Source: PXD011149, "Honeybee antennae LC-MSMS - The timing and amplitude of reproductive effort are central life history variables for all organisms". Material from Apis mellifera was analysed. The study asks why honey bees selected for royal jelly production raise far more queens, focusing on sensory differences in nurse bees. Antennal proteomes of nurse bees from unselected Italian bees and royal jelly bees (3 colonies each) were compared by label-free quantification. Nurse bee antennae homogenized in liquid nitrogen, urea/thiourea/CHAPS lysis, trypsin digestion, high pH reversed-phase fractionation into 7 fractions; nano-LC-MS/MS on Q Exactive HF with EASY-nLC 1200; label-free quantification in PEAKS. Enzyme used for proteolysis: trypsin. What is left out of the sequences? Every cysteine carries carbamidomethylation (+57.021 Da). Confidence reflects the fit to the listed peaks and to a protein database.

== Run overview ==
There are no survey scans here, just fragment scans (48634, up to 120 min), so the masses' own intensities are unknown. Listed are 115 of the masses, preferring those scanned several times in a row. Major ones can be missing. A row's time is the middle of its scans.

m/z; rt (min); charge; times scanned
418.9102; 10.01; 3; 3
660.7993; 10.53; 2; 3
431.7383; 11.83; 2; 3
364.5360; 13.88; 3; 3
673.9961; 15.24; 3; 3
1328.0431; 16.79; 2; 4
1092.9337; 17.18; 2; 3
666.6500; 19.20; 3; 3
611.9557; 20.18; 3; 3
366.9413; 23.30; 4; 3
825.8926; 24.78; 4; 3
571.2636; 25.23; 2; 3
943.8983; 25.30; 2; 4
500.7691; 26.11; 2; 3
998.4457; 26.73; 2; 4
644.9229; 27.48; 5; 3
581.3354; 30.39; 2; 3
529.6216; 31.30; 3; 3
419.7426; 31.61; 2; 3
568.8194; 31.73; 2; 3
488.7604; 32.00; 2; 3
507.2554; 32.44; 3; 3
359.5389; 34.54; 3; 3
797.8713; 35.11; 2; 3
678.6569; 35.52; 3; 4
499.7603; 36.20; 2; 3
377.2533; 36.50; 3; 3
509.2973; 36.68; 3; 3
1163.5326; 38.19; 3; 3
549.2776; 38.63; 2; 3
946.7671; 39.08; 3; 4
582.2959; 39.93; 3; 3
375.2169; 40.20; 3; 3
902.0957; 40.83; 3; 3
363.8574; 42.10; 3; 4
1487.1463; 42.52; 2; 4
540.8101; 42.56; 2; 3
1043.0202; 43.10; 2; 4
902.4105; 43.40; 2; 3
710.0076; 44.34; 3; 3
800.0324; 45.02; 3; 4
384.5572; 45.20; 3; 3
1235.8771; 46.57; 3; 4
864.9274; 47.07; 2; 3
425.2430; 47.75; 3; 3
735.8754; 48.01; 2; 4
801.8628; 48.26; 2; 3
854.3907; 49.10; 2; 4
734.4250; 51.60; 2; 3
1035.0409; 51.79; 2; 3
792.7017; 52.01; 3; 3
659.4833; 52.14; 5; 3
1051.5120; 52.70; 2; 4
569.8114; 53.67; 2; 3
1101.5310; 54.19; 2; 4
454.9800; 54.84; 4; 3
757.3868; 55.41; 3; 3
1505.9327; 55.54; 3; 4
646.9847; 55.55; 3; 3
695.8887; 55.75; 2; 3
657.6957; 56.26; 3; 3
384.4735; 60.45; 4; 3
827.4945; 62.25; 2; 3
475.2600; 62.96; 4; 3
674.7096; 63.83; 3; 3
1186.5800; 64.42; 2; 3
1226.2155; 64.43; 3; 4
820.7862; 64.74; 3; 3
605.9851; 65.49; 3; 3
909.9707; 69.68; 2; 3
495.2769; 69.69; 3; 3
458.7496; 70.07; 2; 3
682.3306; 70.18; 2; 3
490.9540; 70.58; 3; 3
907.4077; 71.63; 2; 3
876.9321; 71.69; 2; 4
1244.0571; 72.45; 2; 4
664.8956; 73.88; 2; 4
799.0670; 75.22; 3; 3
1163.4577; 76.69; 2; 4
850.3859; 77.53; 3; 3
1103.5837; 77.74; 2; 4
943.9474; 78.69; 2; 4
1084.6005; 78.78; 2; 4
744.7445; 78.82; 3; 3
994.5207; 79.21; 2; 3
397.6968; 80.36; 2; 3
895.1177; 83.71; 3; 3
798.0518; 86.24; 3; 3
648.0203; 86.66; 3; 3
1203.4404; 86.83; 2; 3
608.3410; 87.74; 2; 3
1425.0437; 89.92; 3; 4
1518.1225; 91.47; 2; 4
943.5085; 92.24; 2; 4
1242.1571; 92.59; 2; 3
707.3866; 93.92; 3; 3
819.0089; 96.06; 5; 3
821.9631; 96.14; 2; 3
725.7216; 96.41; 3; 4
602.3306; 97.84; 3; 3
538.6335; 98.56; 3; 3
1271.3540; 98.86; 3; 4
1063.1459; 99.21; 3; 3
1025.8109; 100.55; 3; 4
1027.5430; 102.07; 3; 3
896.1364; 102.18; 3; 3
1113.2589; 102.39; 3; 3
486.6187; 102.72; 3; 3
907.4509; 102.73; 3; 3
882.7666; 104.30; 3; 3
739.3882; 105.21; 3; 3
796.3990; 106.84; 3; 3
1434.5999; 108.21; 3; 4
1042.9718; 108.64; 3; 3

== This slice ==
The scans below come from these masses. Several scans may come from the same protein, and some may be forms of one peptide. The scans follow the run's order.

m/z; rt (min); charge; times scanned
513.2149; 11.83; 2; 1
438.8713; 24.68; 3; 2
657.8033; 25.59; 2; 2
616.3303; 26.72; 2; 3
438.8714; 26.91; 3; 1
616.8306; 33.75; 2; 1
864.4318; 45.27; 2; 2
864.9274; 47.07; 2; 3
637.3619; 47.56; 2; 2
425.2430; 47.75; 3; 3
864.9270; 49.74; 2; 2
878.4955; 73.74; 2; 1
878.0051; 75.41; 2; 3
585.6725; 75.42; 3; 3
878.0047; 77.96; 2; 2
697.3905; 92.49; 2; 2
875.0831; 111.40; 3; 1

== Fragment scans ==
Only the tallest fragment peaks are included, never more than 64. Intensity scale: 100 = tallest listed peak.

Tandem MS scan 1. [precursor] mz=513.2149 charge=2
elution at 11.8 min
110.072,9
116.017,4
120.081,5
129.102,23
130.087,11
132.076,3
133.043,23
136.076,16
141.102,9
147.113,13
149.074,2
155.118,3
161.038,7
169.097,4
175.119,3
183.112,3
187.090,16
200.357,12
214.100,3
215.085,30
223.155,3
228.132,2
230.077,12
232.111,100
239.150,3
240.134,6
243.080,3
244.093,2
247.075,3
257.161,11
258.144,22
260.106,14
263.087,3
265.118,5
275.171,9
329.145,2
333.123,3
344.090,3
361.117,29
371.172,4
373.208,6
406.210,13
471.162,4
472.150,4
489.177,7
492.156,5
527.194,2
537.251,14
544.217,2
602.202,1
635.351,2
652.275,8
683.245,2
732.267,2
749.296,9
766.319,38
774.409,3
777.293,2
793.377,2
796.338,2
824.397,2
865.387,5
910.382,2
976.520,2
Leading candidate: CVNDMMQK 99%
From: Uncharacterized protein LOC725439 (LOC725439, A0A7M7IGK5)
Peak annotations:
232.11	a2
766.32	y6
361.12	internal NDM
129.10	y1-H2O
133.04	a1
258.14	y2-NH3
537.25	y4
260.11	b2
147.11	y1
406.21	y3
230.08	internal ND
257.16	y2-H2O
130.09	y1-NH3
749.30	y6-NH3
275.17	y2
652.28	y5
489.18	b4
492.16	internal NDMM
865.39	y7
471.16	b4-H2O
472.15	b4-NH3
247.08	internal DM
263.09	internal MM
329.15	internal VND
602.20	b5-H2O

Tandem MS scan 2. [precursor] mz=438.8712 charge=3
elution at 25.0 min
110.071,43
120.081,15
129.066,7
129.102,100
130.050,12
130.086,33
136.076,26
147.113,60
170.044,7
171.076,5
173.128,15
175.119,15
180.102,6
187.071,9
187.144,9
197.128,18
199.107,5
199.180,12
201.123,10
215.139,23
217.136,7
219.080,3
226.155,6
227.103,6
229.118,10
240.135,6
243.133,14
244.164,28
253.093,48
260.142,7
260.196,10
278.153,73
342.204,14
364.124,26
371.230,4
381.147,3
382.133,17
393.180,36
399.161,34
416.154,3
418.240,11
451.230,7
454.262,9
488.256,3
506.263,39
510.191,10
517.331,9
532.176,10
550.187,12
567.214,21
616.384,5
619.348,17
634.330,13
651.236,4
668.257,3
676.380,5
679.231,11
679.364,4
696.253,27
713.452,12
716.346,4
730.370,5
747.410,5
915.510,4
Leading candidate: HDEQGEIIDMK 99%
From: Uncharacterized protein LOC725439 (LOC725439, A0A7M7IGK5)
Peak annotations:
129.10	y1-H2O
278.15	y2
147.11	y1
253.09	b2
110.07	Imm-H
506.26	y4
393.18	y3
130.09	y1-NH3
696.25	b6
364.12	b3-H2O
215.14	internal EI-CO
567.21	b5
382.13	b3
619.35	y5
243.13	internal EI
342.20	internal IID
550.19	b5-NH3
679.23	b6-NH3
201.12	internal ID-CO
510.19	b4
229.12	internal ID
187.07	internal GE
260.14	y2-H2O
488.26	y4-H2O

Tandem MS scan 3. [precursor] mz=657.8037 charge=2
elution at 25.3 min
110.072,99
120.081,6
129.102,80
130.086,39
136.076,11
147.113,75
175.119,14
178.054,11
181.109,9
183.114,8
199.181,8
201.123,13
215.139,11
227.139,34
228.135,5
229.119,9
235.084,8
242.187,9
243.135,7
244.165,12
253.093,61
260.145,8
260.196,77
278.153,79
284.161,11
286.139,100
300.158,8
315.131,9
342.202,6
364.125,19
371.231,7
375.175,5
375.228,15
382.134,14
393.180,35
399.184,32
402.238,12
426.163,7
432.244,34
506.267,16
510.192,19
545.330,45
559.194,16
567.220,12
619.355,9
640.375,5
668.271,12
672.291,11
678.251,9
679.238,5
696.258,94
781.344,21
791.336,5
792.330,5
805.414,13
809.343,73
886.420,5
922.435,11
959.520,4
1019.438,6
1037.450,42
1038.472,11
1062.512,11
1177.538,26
The same neutral mass as scan 2, in a different charge state and at about the same time. Recurring here: scan 2's b4, b5, b6, y1, y2, y3, y4 and y5.
Leading candidate: HDEQGEIIDMK 99%
From: Uncharacterized protein LOC725439 (LOC725439, A0A7M7IGK5)
Peak annotations:
110.07	Imm-H
696.26	b6
129.10	y1-H2O
278.15	y2
147.11	y1
809.34	b7
253.09	b2
1037.45	b9
130.09	y1-NH3
393.18	y3
1177.54	y10
781.34	a7
364.13	b3-H2O
510.19	b4
506.27	y4
382.13	b3
805.41	y7
201.12	internal ID-CO
567.22	b5
215.14	internal EI-CO
1062.51	y9
922.44	b8
619.36	y5
315.13	internal EQG
678.25	b6-H2O
229.12	internal ID
300.16	internal GEI
235.08	b2-H2O
243.14	internal EI
1019.44	b9-H2O
342.20	internal IID
791.34	b7-H2O
679.24	b6-NH3
375.18	y3-H2O

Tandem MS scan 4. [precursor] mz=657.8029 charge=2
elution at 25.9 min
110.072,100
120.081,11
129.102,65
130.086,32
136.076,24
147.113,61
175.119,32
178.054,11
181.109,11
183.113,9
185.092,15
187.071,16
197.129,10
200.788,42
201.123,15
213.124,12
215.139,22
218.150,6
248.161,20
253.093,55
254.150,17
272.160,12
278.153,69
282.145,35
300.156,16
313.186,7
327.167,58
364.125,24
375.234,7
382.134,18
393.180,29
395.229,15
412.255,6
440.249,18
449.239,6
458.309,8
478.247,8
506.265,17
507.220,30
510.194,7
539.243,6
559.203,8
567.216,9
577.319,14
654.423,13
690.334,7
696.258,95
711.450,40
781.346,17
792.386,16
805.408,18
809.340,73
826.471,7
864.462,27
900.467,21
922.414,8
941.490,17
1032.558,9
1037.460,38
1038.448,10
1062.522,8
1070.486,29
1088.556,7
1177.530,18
The same neutral mass as scan 2, in a different charge state. Shared peaks include that scan's b3, b4, b5, b6, y1, y2, y3 and y4.
Leading candidate: HDEQGEIIDMK 99%
From: Uncharacterized protein LOC725439 (LOC725439, A0A7M7IGK5)
Peak annotations:
110.07	Imm-H
696.26	b6
809.34	b7
278.15	y2
129.10	y1-H2O
147.11	y1
253.09	b2
1037.46	b9
282.15	internal GEI-H2O
130.09	y1-NH3
393.18	y3
364.13	b3-H2O
1177.53	y10
805.41	y7
382.13	b3
781.35	a7
506.27	y4
300.16	internal GEI
187.07	internal GE
567.22	b5
1062.52	y9
510.19	b4

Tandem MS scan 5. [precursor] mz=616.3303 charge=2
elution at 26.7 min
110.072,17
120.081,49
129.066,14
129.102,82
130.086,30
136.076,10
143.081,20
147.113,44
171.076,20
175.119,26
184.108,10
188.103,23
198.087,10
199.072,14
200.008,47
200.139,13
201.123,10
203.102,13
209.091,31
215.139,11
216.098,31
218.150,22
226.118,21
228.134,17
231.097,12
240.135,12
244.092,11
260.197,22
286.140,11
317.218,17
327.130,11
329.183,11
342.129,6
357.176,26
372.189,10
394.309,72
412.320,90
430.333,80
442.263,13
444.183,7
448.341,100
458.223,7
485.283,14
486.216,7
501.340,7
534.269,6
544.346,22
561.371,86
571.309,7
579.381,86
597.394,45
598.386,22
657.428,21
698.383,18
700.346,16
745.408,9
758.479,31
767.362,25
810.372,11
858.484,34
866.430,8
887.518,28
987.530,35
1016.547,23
Leading candidate: NTEETLNLVAK 99%
From: Uncharacterized protein LOC725439 (LOC725439, A0A7M7IGK5)
Peak annotations:
129.10	y1-H2O
147.11	y1
758.48	y7
216.10	b2
130.09	y1-NH3
887.52	y8
188.10	a2
544.35	y5
218.15	y2
657.43	y6
317.22	y3
199.07	b2-NH3
200.14	y2-H2O
442.26	internal TLNL
329.18	internal TLN
327.13	b3-H2O
198.09	b2-H2O
201.12	y2-NH3
458.22	internal ETLN

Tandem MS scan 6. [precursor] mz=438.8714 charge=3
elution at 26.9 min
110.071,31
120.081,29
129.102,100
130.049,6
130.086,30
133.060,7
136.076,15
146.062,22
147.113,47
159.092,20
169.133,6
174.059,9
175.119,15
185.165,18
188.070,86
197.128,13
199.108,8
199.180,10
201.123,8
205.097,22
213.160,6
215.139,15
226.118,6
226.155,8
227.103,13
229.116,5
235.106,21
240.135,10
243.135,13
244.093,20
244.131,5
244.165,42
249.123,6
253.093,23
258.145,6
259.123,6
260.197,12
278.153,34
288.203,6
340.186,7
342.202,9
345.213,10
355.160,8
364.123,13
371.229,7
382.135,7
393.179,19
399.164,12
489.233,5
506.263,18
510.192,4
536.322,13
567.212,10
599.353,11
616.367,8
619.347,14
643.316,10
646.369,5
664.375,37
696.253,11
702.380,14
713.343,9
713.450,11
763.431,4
The same neutral mass as scan 3, at another charge, but 2 min later. The peaks in common include scan 3's b4, b5, b6, y1, y2, y3, y4 and y5.
Leading candidate: HDEQGEIIDMK 99%
From: Uncharacterized protein LOC725439 (LOC725439, A0A7M7IGK5)
Peak annotations:
129.10	y1-H2O
147.11	y1
278.15	y2
110.07	Imm-H
130.09	y1-NH3
253.09	b2
393.18	y3
506.26	y4
619.35	y5
364.12	b3-H2O
696.25	b6
567.21	b5
342.20	internal IID
382.14	b3
489.23	y4-NH3
510.19	b4

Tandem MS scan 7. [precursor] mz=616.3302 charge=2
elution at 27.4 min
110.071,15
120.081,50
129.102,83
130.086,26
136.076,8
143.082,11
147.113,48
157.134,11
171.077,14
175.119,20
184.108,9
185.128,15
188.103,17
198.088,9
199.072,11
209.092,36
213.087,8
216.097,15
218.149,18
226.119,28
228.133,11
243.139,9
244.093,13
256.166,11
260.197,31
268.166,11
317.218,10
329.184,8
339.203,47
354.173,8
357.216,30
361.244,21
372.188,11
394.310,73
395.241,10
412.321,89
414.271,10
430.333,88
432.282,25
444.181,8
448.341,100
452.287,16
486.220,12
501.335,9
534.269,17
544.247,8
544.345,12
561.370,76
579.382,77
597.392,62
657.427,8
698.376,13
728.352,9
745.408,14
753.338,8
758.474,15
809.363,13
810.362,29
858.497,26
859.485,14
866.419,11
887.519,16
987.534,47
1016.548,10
Same precursor as scan 5. Shared peaks include that scan's b2, y1, y2, y3, y5, y6, y7 and y8.
Leading candidate: NTEETLNLVAK 90%
From: Uncharacterized protein LOC725439 (LOC725439, A0A7M7IGK5)
Peak annotations:
129.10	y1-H2O
147.11	y1
130.09	y1-NH3
218.15	y2
188.10	a2
887.52	y8
216.10	b2
758.47	y7
544.35	y5
199.07	b2-NH3
1016.55	y9
317.22	y3
198.09	b2-H2O
657.43	y6

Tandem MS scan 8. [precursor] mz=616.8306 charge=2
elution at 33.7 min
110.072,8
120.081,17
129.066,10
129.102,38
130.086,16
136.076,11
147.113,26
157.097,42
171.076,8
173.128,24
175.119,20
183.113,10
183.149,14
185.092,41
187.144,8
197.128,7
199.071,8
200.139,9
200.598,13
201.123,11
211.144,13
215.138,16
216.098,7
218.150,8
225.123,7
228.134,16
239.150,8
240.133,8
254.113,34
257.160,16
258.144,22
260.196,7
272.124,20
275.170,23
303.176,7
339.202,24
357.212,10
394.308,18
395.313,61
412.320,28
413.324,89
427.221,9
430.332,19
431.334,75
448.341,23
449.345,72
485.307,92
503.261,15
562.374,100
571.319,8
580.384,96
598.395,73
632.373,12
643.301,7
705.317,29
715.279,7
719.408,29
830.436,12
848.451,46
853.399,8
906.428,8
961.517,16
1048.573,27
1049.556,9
Leading candidate: SPSIESFPIQK 99%
From: Uncharacterized protein LOC725439 (LOC725439, A0A7M7IGK5)
Peak annotations:
485.31	y4
848.45	y7
157.10	a2
185.09	b2
129.10	y1-H2O
254.11	b3-H2O
719.41	y6
1048.57	y9
147.11	y1
339.20	internal PIQ
275.17	y2
258.14	y2-NH3
272.12	b3
120.08	Imm-F
130.09	y1-NH3
257.16	y2-H2O
632.37	y5
830.44	y7-H2O
427.22	internal PSIE

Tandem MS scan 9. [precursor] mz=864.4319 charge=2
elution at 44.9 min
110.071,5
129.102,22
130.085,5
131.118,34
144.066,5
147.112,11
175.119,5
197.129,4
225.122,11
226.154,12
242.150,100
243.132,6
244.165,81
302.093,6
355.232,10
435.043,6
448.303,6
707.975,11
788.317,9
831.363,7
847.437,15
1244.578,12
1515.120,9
Leading candidate: LQIENGMNDQELVPK 90%
From: Uncharacterized protein LOC725439 (LOC725439, A0A7M7IGK5)
Peak annotations:
242.15	b2
244.17	y2
129.10	y1-H2O
226.15	y2-H2O
225.12	b2-NH3
147.11	y1
355.23	b3
243.13	internal IE
130.09	y1-NH3
197.13	internal VP

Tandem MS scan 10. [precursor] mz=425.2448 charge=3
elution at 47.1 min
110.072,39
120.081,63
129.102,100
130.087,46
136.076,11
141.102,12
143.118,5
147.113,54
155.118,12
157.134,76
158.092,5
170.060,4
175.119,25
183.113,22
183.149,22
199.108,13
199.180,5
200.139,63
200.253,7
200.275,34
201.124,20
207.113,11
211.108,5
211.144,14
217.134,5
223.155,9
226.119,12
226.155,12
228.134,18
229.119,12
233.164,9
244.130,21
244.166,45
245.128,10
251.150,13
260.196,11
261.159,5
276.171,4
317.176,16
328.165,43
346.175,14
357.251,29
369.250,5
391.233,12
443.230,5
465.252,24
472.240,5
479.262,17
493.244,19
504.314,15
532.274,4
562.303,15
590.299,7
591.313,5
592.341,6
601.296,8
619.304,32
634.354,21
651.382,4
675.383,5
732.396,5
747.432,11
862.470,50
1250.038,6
Leading candidate: ALNIDIDKFPK 99%
From: Uncharacterized protein LOC725439 (LOC725439, A0A7M7IGK5)
Peak annotations:
129.10	y1-H2O
157.13	a2
120.08	Imm-F
147.11	y1
862.47	y7
130.09	y1-NH3
244.17	y2
634.35	y5
391.23	y3
226.16	y2-H2O
747.43	y6
472.24	internal DIDK

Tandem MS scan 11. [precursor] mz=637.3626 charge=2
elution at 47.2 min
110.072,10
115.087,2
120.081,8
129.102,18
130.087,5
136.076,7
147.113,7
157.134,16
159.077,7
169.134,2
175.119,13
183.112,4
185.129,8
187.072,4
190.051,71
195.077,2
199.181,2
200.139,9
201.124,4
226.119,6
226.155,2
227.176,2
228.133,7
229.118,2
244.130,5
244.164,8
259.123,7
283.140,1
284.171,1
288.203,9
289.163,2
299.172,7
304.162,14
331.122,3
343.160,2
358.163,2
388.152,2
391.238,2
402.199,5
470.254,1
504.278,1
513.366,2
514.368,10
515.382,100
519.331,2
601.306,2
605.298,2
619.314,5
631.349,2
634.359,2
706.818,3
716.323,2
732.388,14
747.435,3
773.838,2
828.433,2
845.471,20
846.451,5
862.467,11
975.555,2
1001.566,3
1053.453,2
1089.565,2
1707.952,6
The same neutral mass as scan 10, in a different charge state and at about the same time. Shared peaks include that scan's y1, y2, y3, y5, y6 and y7.
Leading candidate: ALNIDIDKFPK 99%
From: Uncharacterized protein LOC725439 (LOC725439, A0A7M7IGK5)
Peak annotations:
129.10	y1-H2O
157.13	a2
862.47	y7
185.13	b2
244.16	y2
120.08	Imm-F
147.11	y1
299.17	b3
130.09	y1-NH3
747.44	y6
226.16	y2-H2O
519.33	y4
391.24	y3
634.36	y5
975.56	y8

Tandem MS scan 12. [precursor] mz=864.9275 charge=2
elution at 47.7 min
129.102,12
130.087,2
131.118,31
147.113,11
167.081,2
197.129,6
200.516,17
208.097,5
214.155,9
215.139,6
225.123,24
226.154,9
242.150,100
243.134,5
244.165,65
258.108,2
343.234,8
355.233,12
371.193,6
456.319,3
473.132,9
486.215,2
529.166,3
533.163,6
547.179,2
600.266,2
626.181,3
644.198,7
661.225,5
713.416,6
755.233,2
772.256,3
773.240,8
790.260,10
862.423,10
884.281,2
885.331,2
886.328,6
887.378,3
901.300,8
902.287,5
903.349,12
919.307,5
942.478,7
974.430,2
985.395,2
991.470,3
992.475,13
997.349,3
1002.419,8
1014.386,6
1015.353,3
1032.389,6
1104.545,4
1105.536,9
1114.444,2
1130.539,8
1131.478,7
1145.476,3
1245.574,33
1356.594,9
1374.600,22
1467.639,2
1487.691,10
Compared with scan 9, this peptide measures about 0.99 Da heavier. Recurring here: scan 9's b2, b3, y1 and y2.
Leading candidate: LQIEN(deam)GMNDQELVPK 99%
From: Uncharacterized protein LOC725439 (LOC725439, A0A7M7IGK5)
Peak annotations:
242.15	b2
244.17	y2
1245.57	y11
225.12	b2-NH3
1374.60	y12
355.23	b3
129.10	y1-H2O
147.11	y1
1487.69	y13
226.15	y2-H2O
214.16	a2
1356.59	y12-H2O
1130.54	y10
343.23	y3
942.48	y8
371.19	internal QIE
713.42	y6
215.14	internal IE-CO
197.13	internal VP
243.13	internal IE
456.32	y4
486.22	internal QIEN(deam)
258.11	internal QE
130.09	y1-NH3

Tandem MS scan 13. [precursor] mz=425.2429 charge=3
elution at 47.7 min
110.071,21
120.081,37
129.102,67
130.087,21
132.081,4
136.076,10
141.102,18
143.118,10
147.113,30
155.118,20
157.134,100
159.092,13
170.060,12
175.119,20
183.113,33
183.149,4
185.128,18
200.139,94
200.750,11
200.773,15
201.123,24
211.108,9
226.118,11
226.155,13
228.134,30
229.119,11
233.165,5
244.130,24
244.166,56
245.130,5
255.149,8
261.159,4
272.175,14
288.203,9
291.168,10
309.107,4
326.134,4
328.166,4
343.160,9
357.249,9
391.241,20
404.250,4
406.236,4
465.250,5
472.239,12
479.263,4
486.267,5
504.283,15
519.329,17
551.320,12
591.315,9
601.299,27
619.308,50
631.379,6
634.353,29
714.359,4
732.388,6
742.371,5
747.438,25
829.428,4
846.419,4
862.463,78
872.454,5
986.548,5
Same neutral mass as scan 11, in a different charge state. The peaks in common include scan 11's b2, y1, y2, y4, y5, y6 and y7.
Leading candidate: ALNIDIDKFPK 99%
From: Uncharacterized protein LOC725439 (LOC725439, A0A7M7IGK5)
Peak annotations:
157.13	a2
862.46	y7
129.10	y1-H2O
244.17	y2
120.08	Imm-F
147.11	y1
634.35	y5
747.44	y6
130.09	y1-NH3
185.13	b2
519.33	y4
504.28	internal IDKF
226.16	y2-H2O
472.24	internal DIDK
343.16	internal NID

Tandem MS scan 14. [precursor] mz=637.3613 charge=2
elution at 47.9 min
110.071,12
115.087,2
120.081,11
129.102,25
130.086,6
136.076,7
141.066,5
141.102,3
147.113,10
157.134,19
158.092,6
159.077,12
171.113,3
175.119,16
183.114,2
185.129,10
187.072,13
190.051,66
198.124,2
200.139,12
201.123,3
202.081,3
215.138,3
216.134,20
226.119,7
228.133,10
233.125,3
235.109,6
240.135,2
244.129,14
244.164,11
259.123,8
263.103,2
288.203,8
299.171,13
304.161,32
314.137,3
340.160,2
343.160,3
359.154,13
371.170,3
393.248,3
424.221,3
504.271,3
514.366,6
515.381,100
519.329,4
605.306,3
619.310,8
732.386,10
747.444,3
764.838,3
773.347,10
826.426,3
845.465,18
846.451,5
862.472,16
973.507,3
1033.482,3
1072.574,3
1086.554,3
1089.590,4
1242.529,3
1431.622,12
The same neutral mass as scan 13, at another charge and at about the same time. The peaks in common include scan 13's b2, y1, y2, y4, y6 and y7.
Leading candidate: ALNIDIDKFPK 99%
From: Uncharacterized protein LOC725439 (LOC725439, A0A7M7IGK5)
Peak annotations:
129.10	y1-H2O
157.13	a2
862.47	y7
299.17	b3
120.08	Imm-F
244.16	y2
147.11	y1
185.13	b2
130.09	y1-NH3
1089.59	y9
519.33	y4
747.44	y6
1072.57	y9-NH3

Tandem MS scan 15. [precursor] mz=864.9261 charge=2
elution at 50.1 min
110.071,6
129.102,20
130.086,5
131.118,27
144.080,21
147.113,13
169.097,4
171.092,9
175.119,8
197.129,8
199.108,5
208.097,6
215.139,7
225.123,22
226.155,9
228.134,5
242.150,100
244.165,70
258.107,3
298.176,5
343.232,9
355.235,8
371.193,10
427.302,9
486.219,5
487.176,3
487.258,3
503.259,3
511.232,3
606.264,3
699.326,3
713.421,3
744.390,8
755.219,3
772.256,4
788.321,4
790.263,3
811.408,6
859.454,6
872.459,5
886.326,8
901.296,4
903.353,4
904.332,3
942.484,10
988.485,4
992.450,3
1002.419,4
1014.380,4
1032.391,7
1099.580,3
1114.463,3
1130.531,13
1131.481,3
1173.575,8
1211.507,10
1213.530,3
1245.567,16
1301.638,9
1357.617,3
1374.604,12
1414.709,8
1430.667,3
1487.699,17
The same precursor as scan 12, but 2 min later. Recurring here: scan 12's y2, y3, y6, y8, y10, y11, y12 and y13.
Leading candidate: LQIEN(deam)GMNDQELVPK 99%
From: Uncharacterized protein LOC725439 (LOC725439, A0A7M7IGK5)
Peak annotations:
242.15	b2
244.17	y2
225.12	b2-NH3
129.10	y1-H2O
1487.70	y13
1245.57	y11
147.11	y1
1130.53	y10
1374.60	y12
942.48	y8
371.19	internal QIE
226.16	y2-H2O
343.23	y3
197.13	internal VP
355.24	b3
811.41	y7-NH3
130.09	y1-NH3
486.22	internal QIEN(deam)
1357.62	y12-NH3
258.11	internal QE
487.18	internal NDQE
713.42	y6

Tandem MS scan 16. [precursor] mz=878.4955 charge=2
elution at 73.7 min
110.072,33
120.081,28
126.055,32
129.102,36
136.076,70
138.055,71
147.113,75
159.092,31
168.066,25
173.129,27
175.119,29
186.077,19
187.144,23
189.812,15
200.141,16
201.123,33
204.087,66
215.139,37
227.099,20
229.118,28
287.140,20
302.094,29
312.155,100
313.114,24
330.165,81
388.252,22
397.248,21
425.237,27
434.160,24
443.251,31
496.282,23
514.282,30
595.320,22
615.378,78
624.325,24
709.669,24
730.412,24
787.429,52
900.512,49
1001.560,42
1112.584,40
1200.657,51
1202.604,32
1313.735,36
Leading candidate: LDTLLAQTLGN(deam)NIQIK 95%
From: Uncharacterized protein LOC725439 (LOC725439, A0A7M7IGK5)
Peak annotations:
312.16	b3-H2O
330.17	b3
615.38	y5
147.11	y1
787.43	y7
1200.66	y11
900.51	y8
1001.56	y9
1112.58	y10-NH3
215.14	internal TL
129.10	y1-H2O
1313.74	y12
201.12	a2
443.25	b4
229.12	b2
425.24	b4-H2O
730.41	y6
187.14	internal TL-CO
388.25	y3

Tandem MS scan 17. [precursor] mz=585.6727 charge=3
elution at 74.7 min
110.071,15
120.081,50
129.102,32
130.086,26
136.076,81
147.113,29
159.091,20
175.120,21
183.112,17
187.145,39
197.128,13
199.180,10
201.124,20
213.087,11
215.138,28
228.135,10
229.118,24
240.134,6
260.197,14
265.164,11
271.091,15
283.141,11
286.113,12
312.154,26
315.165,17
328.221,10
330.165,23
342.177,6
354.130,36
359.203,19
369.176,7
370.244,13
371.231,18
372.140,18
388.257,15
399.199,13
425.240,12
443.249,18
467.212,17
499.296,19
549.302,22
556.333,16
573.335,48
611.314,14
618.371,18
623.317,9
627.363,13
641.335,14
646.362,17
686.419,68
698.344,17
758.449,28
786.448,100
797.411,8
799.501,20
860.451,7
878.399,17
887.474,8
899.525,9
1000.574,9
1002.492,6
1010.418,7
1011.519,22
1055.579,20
Compared with scan 16, the neutral mass is about 0.98 Da lighter. Recurring here: that scan's b2, b3, b4, y1 and y3. Moved by the same mass: that scan's y7 to 786.45, y8 to 899.53, y9 to 1000.57.
Leading candidate: LDTLLAQTLGNNIQIK 99%
From: Uncharacterized protein LOC725439 (LOC725439, A0A7M7IGK5)
Peak annotations:
786.45	y7
129.10	y1-H2O
147.11	y1
312.15	b3-H2O
130.09	y1-NH3
229.12	b2
330.17	b3
201.12	a2
371.23	y3-NH3
443.25	b4
556.33	b5
388.26	y3
260.20	y2
370.24	y3-H2O
627.36	b6
399.20	internal LGNN
425.24	b4-H2O
286.11	internal GNN
328.22	internal TLL
1000.57	y9
899.53	y8
342.18	internal NNI

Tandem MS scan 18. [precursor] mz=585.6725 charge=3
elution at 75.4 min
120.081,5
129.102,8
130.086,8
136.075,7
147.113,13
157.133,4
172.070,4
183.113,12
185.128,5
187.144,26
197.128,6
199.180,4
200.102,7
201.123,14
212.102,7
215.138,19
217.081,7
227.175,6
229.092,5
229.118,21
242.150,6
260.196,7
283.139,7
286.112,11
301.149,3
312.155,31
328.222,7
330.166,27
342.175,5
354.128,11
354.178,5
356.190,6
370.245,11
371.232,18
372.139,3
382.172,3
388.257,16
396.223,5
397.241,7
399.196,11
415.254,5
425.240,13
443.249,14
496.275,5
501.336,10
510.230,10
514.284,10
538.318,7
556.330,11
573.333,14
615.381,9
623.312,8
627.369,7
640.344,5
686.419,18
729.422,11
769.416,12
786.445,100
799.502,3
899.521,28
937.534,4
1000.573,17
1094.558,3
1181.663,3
Same precursor as scan 17. Recurring here: that scan's b5, b6, y1, y2, y3, y7, y8 and y9.
Leading candidate: LDTLLAQTLGNNIQIK 99%
From: Uncharacterized protein LOC725439 (LOC725439, A0A7M7IGK5)
Peak annotations:
786.45	y7
312.16	b3-H2O
899.52	y8
330.17	b3
187.14	internal TL-CO
229.12	b2
215.14	internal TL
371.23	y3-NH3
1000.57	y9
388.26	y3
443.25	b4
201.12	a2
147.11	y1
425.24	b4-H2O
769.42	y7-NH3
729.42	y6
399.20	internal LGNN
556.33	b5
370.25	y3-H2O
286.11	internal GNN
501.34	y4
615.38	y5
130.09	y1-NH3
129.10	y1-H2O
283.14	internal AQT-H2O
627.37	b6
200.10	internal AQ
260.20	y2
328.22	internal TLL
217.08	internal DT
538.32	b5-H2O
227.18	internal LL
197.13	internal TL-H2O
356.19	internal NIQ
242.15	internal IQ
342.18	internal NNI
415.25	a4
185.13	internal LA
229.09	internal NN
199.18	internal LL-CO
157.13	internal LA-CO
172.07	internal GN
1181.66	y11-H2O
301.15	internal AQT

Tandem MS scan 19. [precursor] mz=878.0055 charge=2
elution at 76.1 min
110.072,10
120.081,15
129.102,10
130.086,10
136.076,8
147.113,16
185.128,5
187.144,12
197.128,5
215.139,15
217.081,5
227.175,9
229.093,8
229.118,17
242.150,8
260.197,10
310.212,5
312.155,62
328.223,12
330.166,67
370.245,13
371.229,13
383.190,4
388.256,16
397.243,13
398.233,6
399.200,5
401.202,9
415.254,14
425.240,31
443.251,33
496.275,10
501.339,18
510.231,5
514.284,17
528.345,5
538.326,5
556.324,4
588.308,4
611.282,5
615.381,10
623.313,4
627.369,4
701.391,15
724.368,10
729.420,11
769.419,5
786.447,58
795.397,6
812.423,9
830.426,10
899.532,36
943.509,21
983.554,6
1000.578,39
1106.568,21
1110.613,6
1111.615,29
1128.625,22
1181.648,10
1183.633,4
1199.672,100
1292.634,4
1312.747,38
Same neutral mass as scan 17, at another charge. The peaks in common include scan 17's b4, b6, y1, y2, y3, y7, y8 and y9.
Leading candidate: LDTLLAQTLGNNIQIK 99%
From: Uncharacterized protein LOC725439 (LOC725439, A0A7M7IGK5)
Peak annotations:
1199.67	y11
330.17	b3
312.16	b3-H2O
786.45	y7
1000.58	y9
1312.75	y12
899.53	y8
443.25	b4
425.24	b4-H2O
1111.62	y10-NH3
1128.63	y10
501.34	y4
229.12	b2
147.11	y1
388.26	y3
215.14	internal TL
415.25	a4
371.23	y3-NH3
370.25	y3-H2O
187.14	internal TL-CO
328.22	internal TLL
729.42	y6
129.10	y1-H2O
260.20	y2
615.38	y5
130.09	y1-NH3
227.18	internal LL
229.09	internal NN
242.15	internal IQ
983.55	y9-NH3
1110.61	y10-H2O
769.42	y7-NH3
538.33	b5-H2O
399.20	internal LGNN
197.13	internal TL-H2O
217.08	internal DT
310.21	internal TLL-H2O
185.13	internal LA
627.37	b6

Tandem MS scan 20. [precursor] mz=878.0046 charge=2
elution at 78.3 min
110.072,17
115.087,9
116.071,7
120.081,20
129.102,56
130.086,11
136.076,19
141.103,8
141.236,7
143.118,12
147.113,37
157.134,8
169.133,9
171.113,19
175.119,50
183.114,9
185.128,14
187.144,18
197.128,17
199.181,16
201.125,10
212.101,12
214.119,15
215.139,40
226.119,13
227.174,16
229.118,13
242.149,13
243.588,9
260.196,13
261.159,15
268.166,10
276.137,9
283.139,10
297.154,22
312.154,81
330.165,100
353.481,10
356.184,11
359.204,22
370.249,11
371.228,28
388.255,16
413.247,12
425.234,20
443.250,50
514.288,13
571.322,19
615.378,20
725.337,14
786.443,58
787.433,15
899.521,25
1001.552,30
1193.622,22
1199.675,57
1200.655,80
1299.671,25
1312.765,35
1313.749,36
Same neutral mass as scan 18, in a different charge state, but 3 min later. Shared peaks include scan 18's b3, b4, y1, y2, y3, y5, y7 and y8.
Leading candidate: LDTLLAQTLGNNIQIK 99%
From: Uncharacterized protein LOC725439 (LOC725439, A0A7M7IGK5)
Peak annotations:
330.17	b3
312.15	b3-H2O
786.44	y7
1199.68	y11
129.10	y1-H2O
443.25	b4
215.14	internal TL
147.11	y1
1312.77	y12
371.23	y3-NH3
899.52	y8
615.38	y5
425.23	b4-H2O
171.11	internal LG
187.14	internal TL-CO
197.13	internal TL-H2O
199.18	internal LL-CO
227.17	internal LL
388.26	y3
185.13	internal LA
260.20	y2
242.15	internal IQ
229.12	b2
143.12	internal LG-CO
130.09	y1-NH3
201.13	a2
157.13	internal LA-CO

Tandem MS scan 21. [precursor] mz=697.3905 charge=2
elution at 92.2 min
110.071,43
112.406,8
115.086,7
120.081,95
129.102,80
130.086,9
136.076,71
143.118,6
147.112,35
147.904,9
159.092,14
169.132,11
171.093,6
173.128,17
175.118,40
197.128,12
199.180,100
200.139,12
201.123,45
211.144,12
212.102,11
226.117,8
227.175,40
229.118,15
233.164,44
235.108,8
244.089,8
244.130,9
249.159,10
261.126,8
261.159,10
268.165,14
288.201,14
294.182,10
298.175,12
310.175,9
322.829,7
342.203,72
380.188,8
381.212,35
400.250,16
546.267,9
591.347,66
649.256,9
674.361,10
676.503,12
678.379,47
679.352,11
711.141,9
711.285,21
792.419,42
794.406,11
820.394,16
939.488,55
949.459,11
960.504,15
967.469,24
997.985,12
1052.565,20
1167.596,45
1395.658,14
Leading candidate: LLDLFNSPISFK 99%
From: Uncharacterized protein LOC725439 (LOC725439, A0A7M7IGK5)
Peak annotations:
199.18	a2
120.08	Imm-F
129.10	y1-H2O
342.20	b3
591.35	y5
939.49	y8
678.38	y6
1167.60	y10
201.12	internal IS
233.16	internal LF-CO
792.42	y7
227.18	b2
147.11	y1
381.21	y3
1052.57	y9
173.13	internal IS-CO
229.12	internal LD
298.18	internal SPI
211.14	internal PI
261.16	internal LF
294.18	y2
130.09	y1-NH3
235.11	internal SF

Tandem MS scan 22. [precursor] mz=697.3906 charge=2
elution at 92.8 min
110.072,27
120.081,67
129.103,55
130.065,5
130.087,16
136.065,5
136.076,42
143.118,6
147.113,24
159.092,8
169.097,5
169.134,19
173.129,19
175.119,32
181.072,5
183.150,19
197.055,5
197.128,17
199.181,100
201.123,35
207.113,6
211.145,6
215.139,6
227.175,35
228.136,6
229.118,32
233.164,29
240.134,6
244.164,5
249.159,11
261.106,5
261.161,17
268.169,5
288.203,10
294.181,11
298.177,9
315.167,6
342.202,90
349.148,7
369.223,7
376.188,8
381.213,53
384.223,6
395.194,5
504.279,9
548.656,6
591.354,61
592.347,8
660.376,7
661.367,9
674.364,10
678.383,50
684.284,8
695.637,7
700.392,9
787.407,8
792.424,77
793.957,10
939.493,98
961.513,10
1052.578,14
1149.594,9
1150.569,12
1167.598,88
The same precursor as scan 21. The peaks in common include scan 21's y2, y3, y5, y6, y7, y8, y9 and y10.
Leading candidate: LLDLFNSPISFK 99%
From: Uncharacterized protein LOC725439 (LOC725439, A0A7M7IGK5)
Peak annotations:
199.18	a2
939.49	y8
342.20	b3
1167.60	y10
792.42	y7
120.08	Imm-F
591.35	y5
129.10	y1-H2O
381.21	y3
678.38	y6
201.12	internal IS
227.18	b2
229.12	internal LD
233.16	internal LF-CO
147.11	y1
173.13	internal IS-CO
183.15	internal PI-CO
261.16	internal LF
130.09	y1-NH3
1052.58	y9
1150.57	y10-NH3
294.18	y2
298.18	internal SPI
1149.59	y10-H2O
376.19	internal DLF
660.38	y6-H2O
349.15	internal FNS
211.15	internal PI

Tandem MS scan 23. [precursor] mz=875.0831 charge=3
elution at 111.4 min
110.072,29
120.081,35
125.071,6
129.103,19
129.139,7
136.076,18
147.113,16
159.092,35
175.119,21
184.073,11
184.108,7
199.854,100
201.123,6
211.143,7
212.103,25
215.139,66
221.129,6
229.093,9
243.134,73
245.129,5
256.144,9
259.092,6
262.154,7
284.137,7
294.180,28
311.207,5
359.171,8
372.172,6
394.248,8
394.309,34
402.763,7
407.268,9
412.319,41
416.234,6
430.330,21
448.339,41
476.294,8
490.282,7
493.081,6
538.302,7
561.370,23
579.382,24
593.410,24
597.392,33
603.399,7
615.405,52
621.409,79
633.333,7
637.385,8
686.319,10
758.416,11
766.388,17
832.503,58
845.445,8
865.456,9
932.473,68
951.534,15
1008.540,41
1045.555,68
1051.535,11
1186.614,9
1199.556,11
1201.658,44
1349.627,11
Leading candidate: IEEPWGTMIHNDFWVNNMLFK as its M+2 isotope 85%
From: Uncharacterized protein LOC725439 (LOC725439, A0A7M7IGK5)
Peak annotations:
243.13	b2
215.14	a2
120.08	Imm-F
159.09	Imm-W
110.07	Imm-H
294.18	y2
129.10	y1-H2O
766.39	y6
147.11	y1
1051.54	y8
865.46	y7
407.27	y3
359.17	internal NML
538.30	y4
372.17	b3

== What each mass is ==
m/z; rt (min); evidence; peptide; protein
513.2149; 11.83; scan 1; CVNDMMQK; Uncharacterized protein LOC725439 (A0A7M7IGK5)
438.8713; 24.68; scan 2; HDEQGEIIDMK; Uncharacterized protein LOC725439 (A0A7M7IGK5)
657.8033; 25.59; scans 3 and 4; HDEQGEIIDMK; Uncharacterized protein LOC725439 (A0A7M7IGK5)
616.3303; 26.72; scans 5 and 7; NTEETLNLVAK; Uncharacterized protein LOC725439 (A0A7M7IGK5)
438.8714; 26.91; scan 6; HDEQGEIIDMK; Uncharacterized protein LOC725439 (A0A7M7IGK5)
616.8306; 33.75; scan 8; SPSIESFPIQK; Uncharacterized protein LOC725439 (A0A7M7IGK5)
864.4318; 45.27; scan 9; LQIENGMNDQELVPK; Uncharacterized protein LOC725439 (A0A7M7IGK5)
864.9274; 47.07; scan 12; LQIEN(deam)GMNDQELVPK; Uncharacterized protein LOC725439 (A0A7M7IGK5)
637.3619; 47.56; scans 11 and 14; ALNIDIDKFPK; Uncharacterized protein LOC725439 (A0A7M7IGK5)
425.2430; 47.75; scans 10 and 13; ALNIDIDKFPK; Uncharacterized protein LOC725439 (A0A7M7IGK5)
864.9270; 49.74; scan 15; LQIEN(deam)GMNDQELVPK; Uncharacterized protein LOC725439 (A0A7M7IGK5)
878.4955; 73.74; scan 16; LDTLLAQTLGN(deam)NIQIK; Uncharacterized protein LOC725439 (A0A7M7IGK5)
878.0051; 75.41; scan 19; LDTLLAQTLGNNIQIK; Uncharacterized protein LOC725439 (A0A7M7IGK5)
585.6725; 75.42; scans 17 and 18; LDTLLAQTLGNNIQIK; Uncharacterized protein LOC725439 (A0A7M7IGK5)
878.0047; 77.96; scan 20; LDTLLAQTLGNNIQIK; Uncharacterized protein LOC725439 (A0A7M7IGK5)
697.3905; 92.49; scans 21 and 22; LLDLFNSPISFK; Uncharacterized protein LOC725439 (A0A7M7IGK5)
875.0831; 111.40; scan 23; IEEPWGTMIHNDFWVNNMLFK as its M+2 isotope; Uncharacterized protein LOC725439 (A0A7M7IGK5)

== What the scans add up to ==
- Scans 1, 2, 3, 4, 5, 6, 7, 8, 9, 10, 11, 12, 13, 14, 15, 16, 17, 18, 19, 20, 21, 22 and 23: 9 peptides of Uncharacterized protein LOC725439 (LOC725439, A0A7M7IGK5). These scans cover residues 2-28, 59-69, 77-88, 104-118, 205-212, 247-278 and 328-338 of its 417 residues.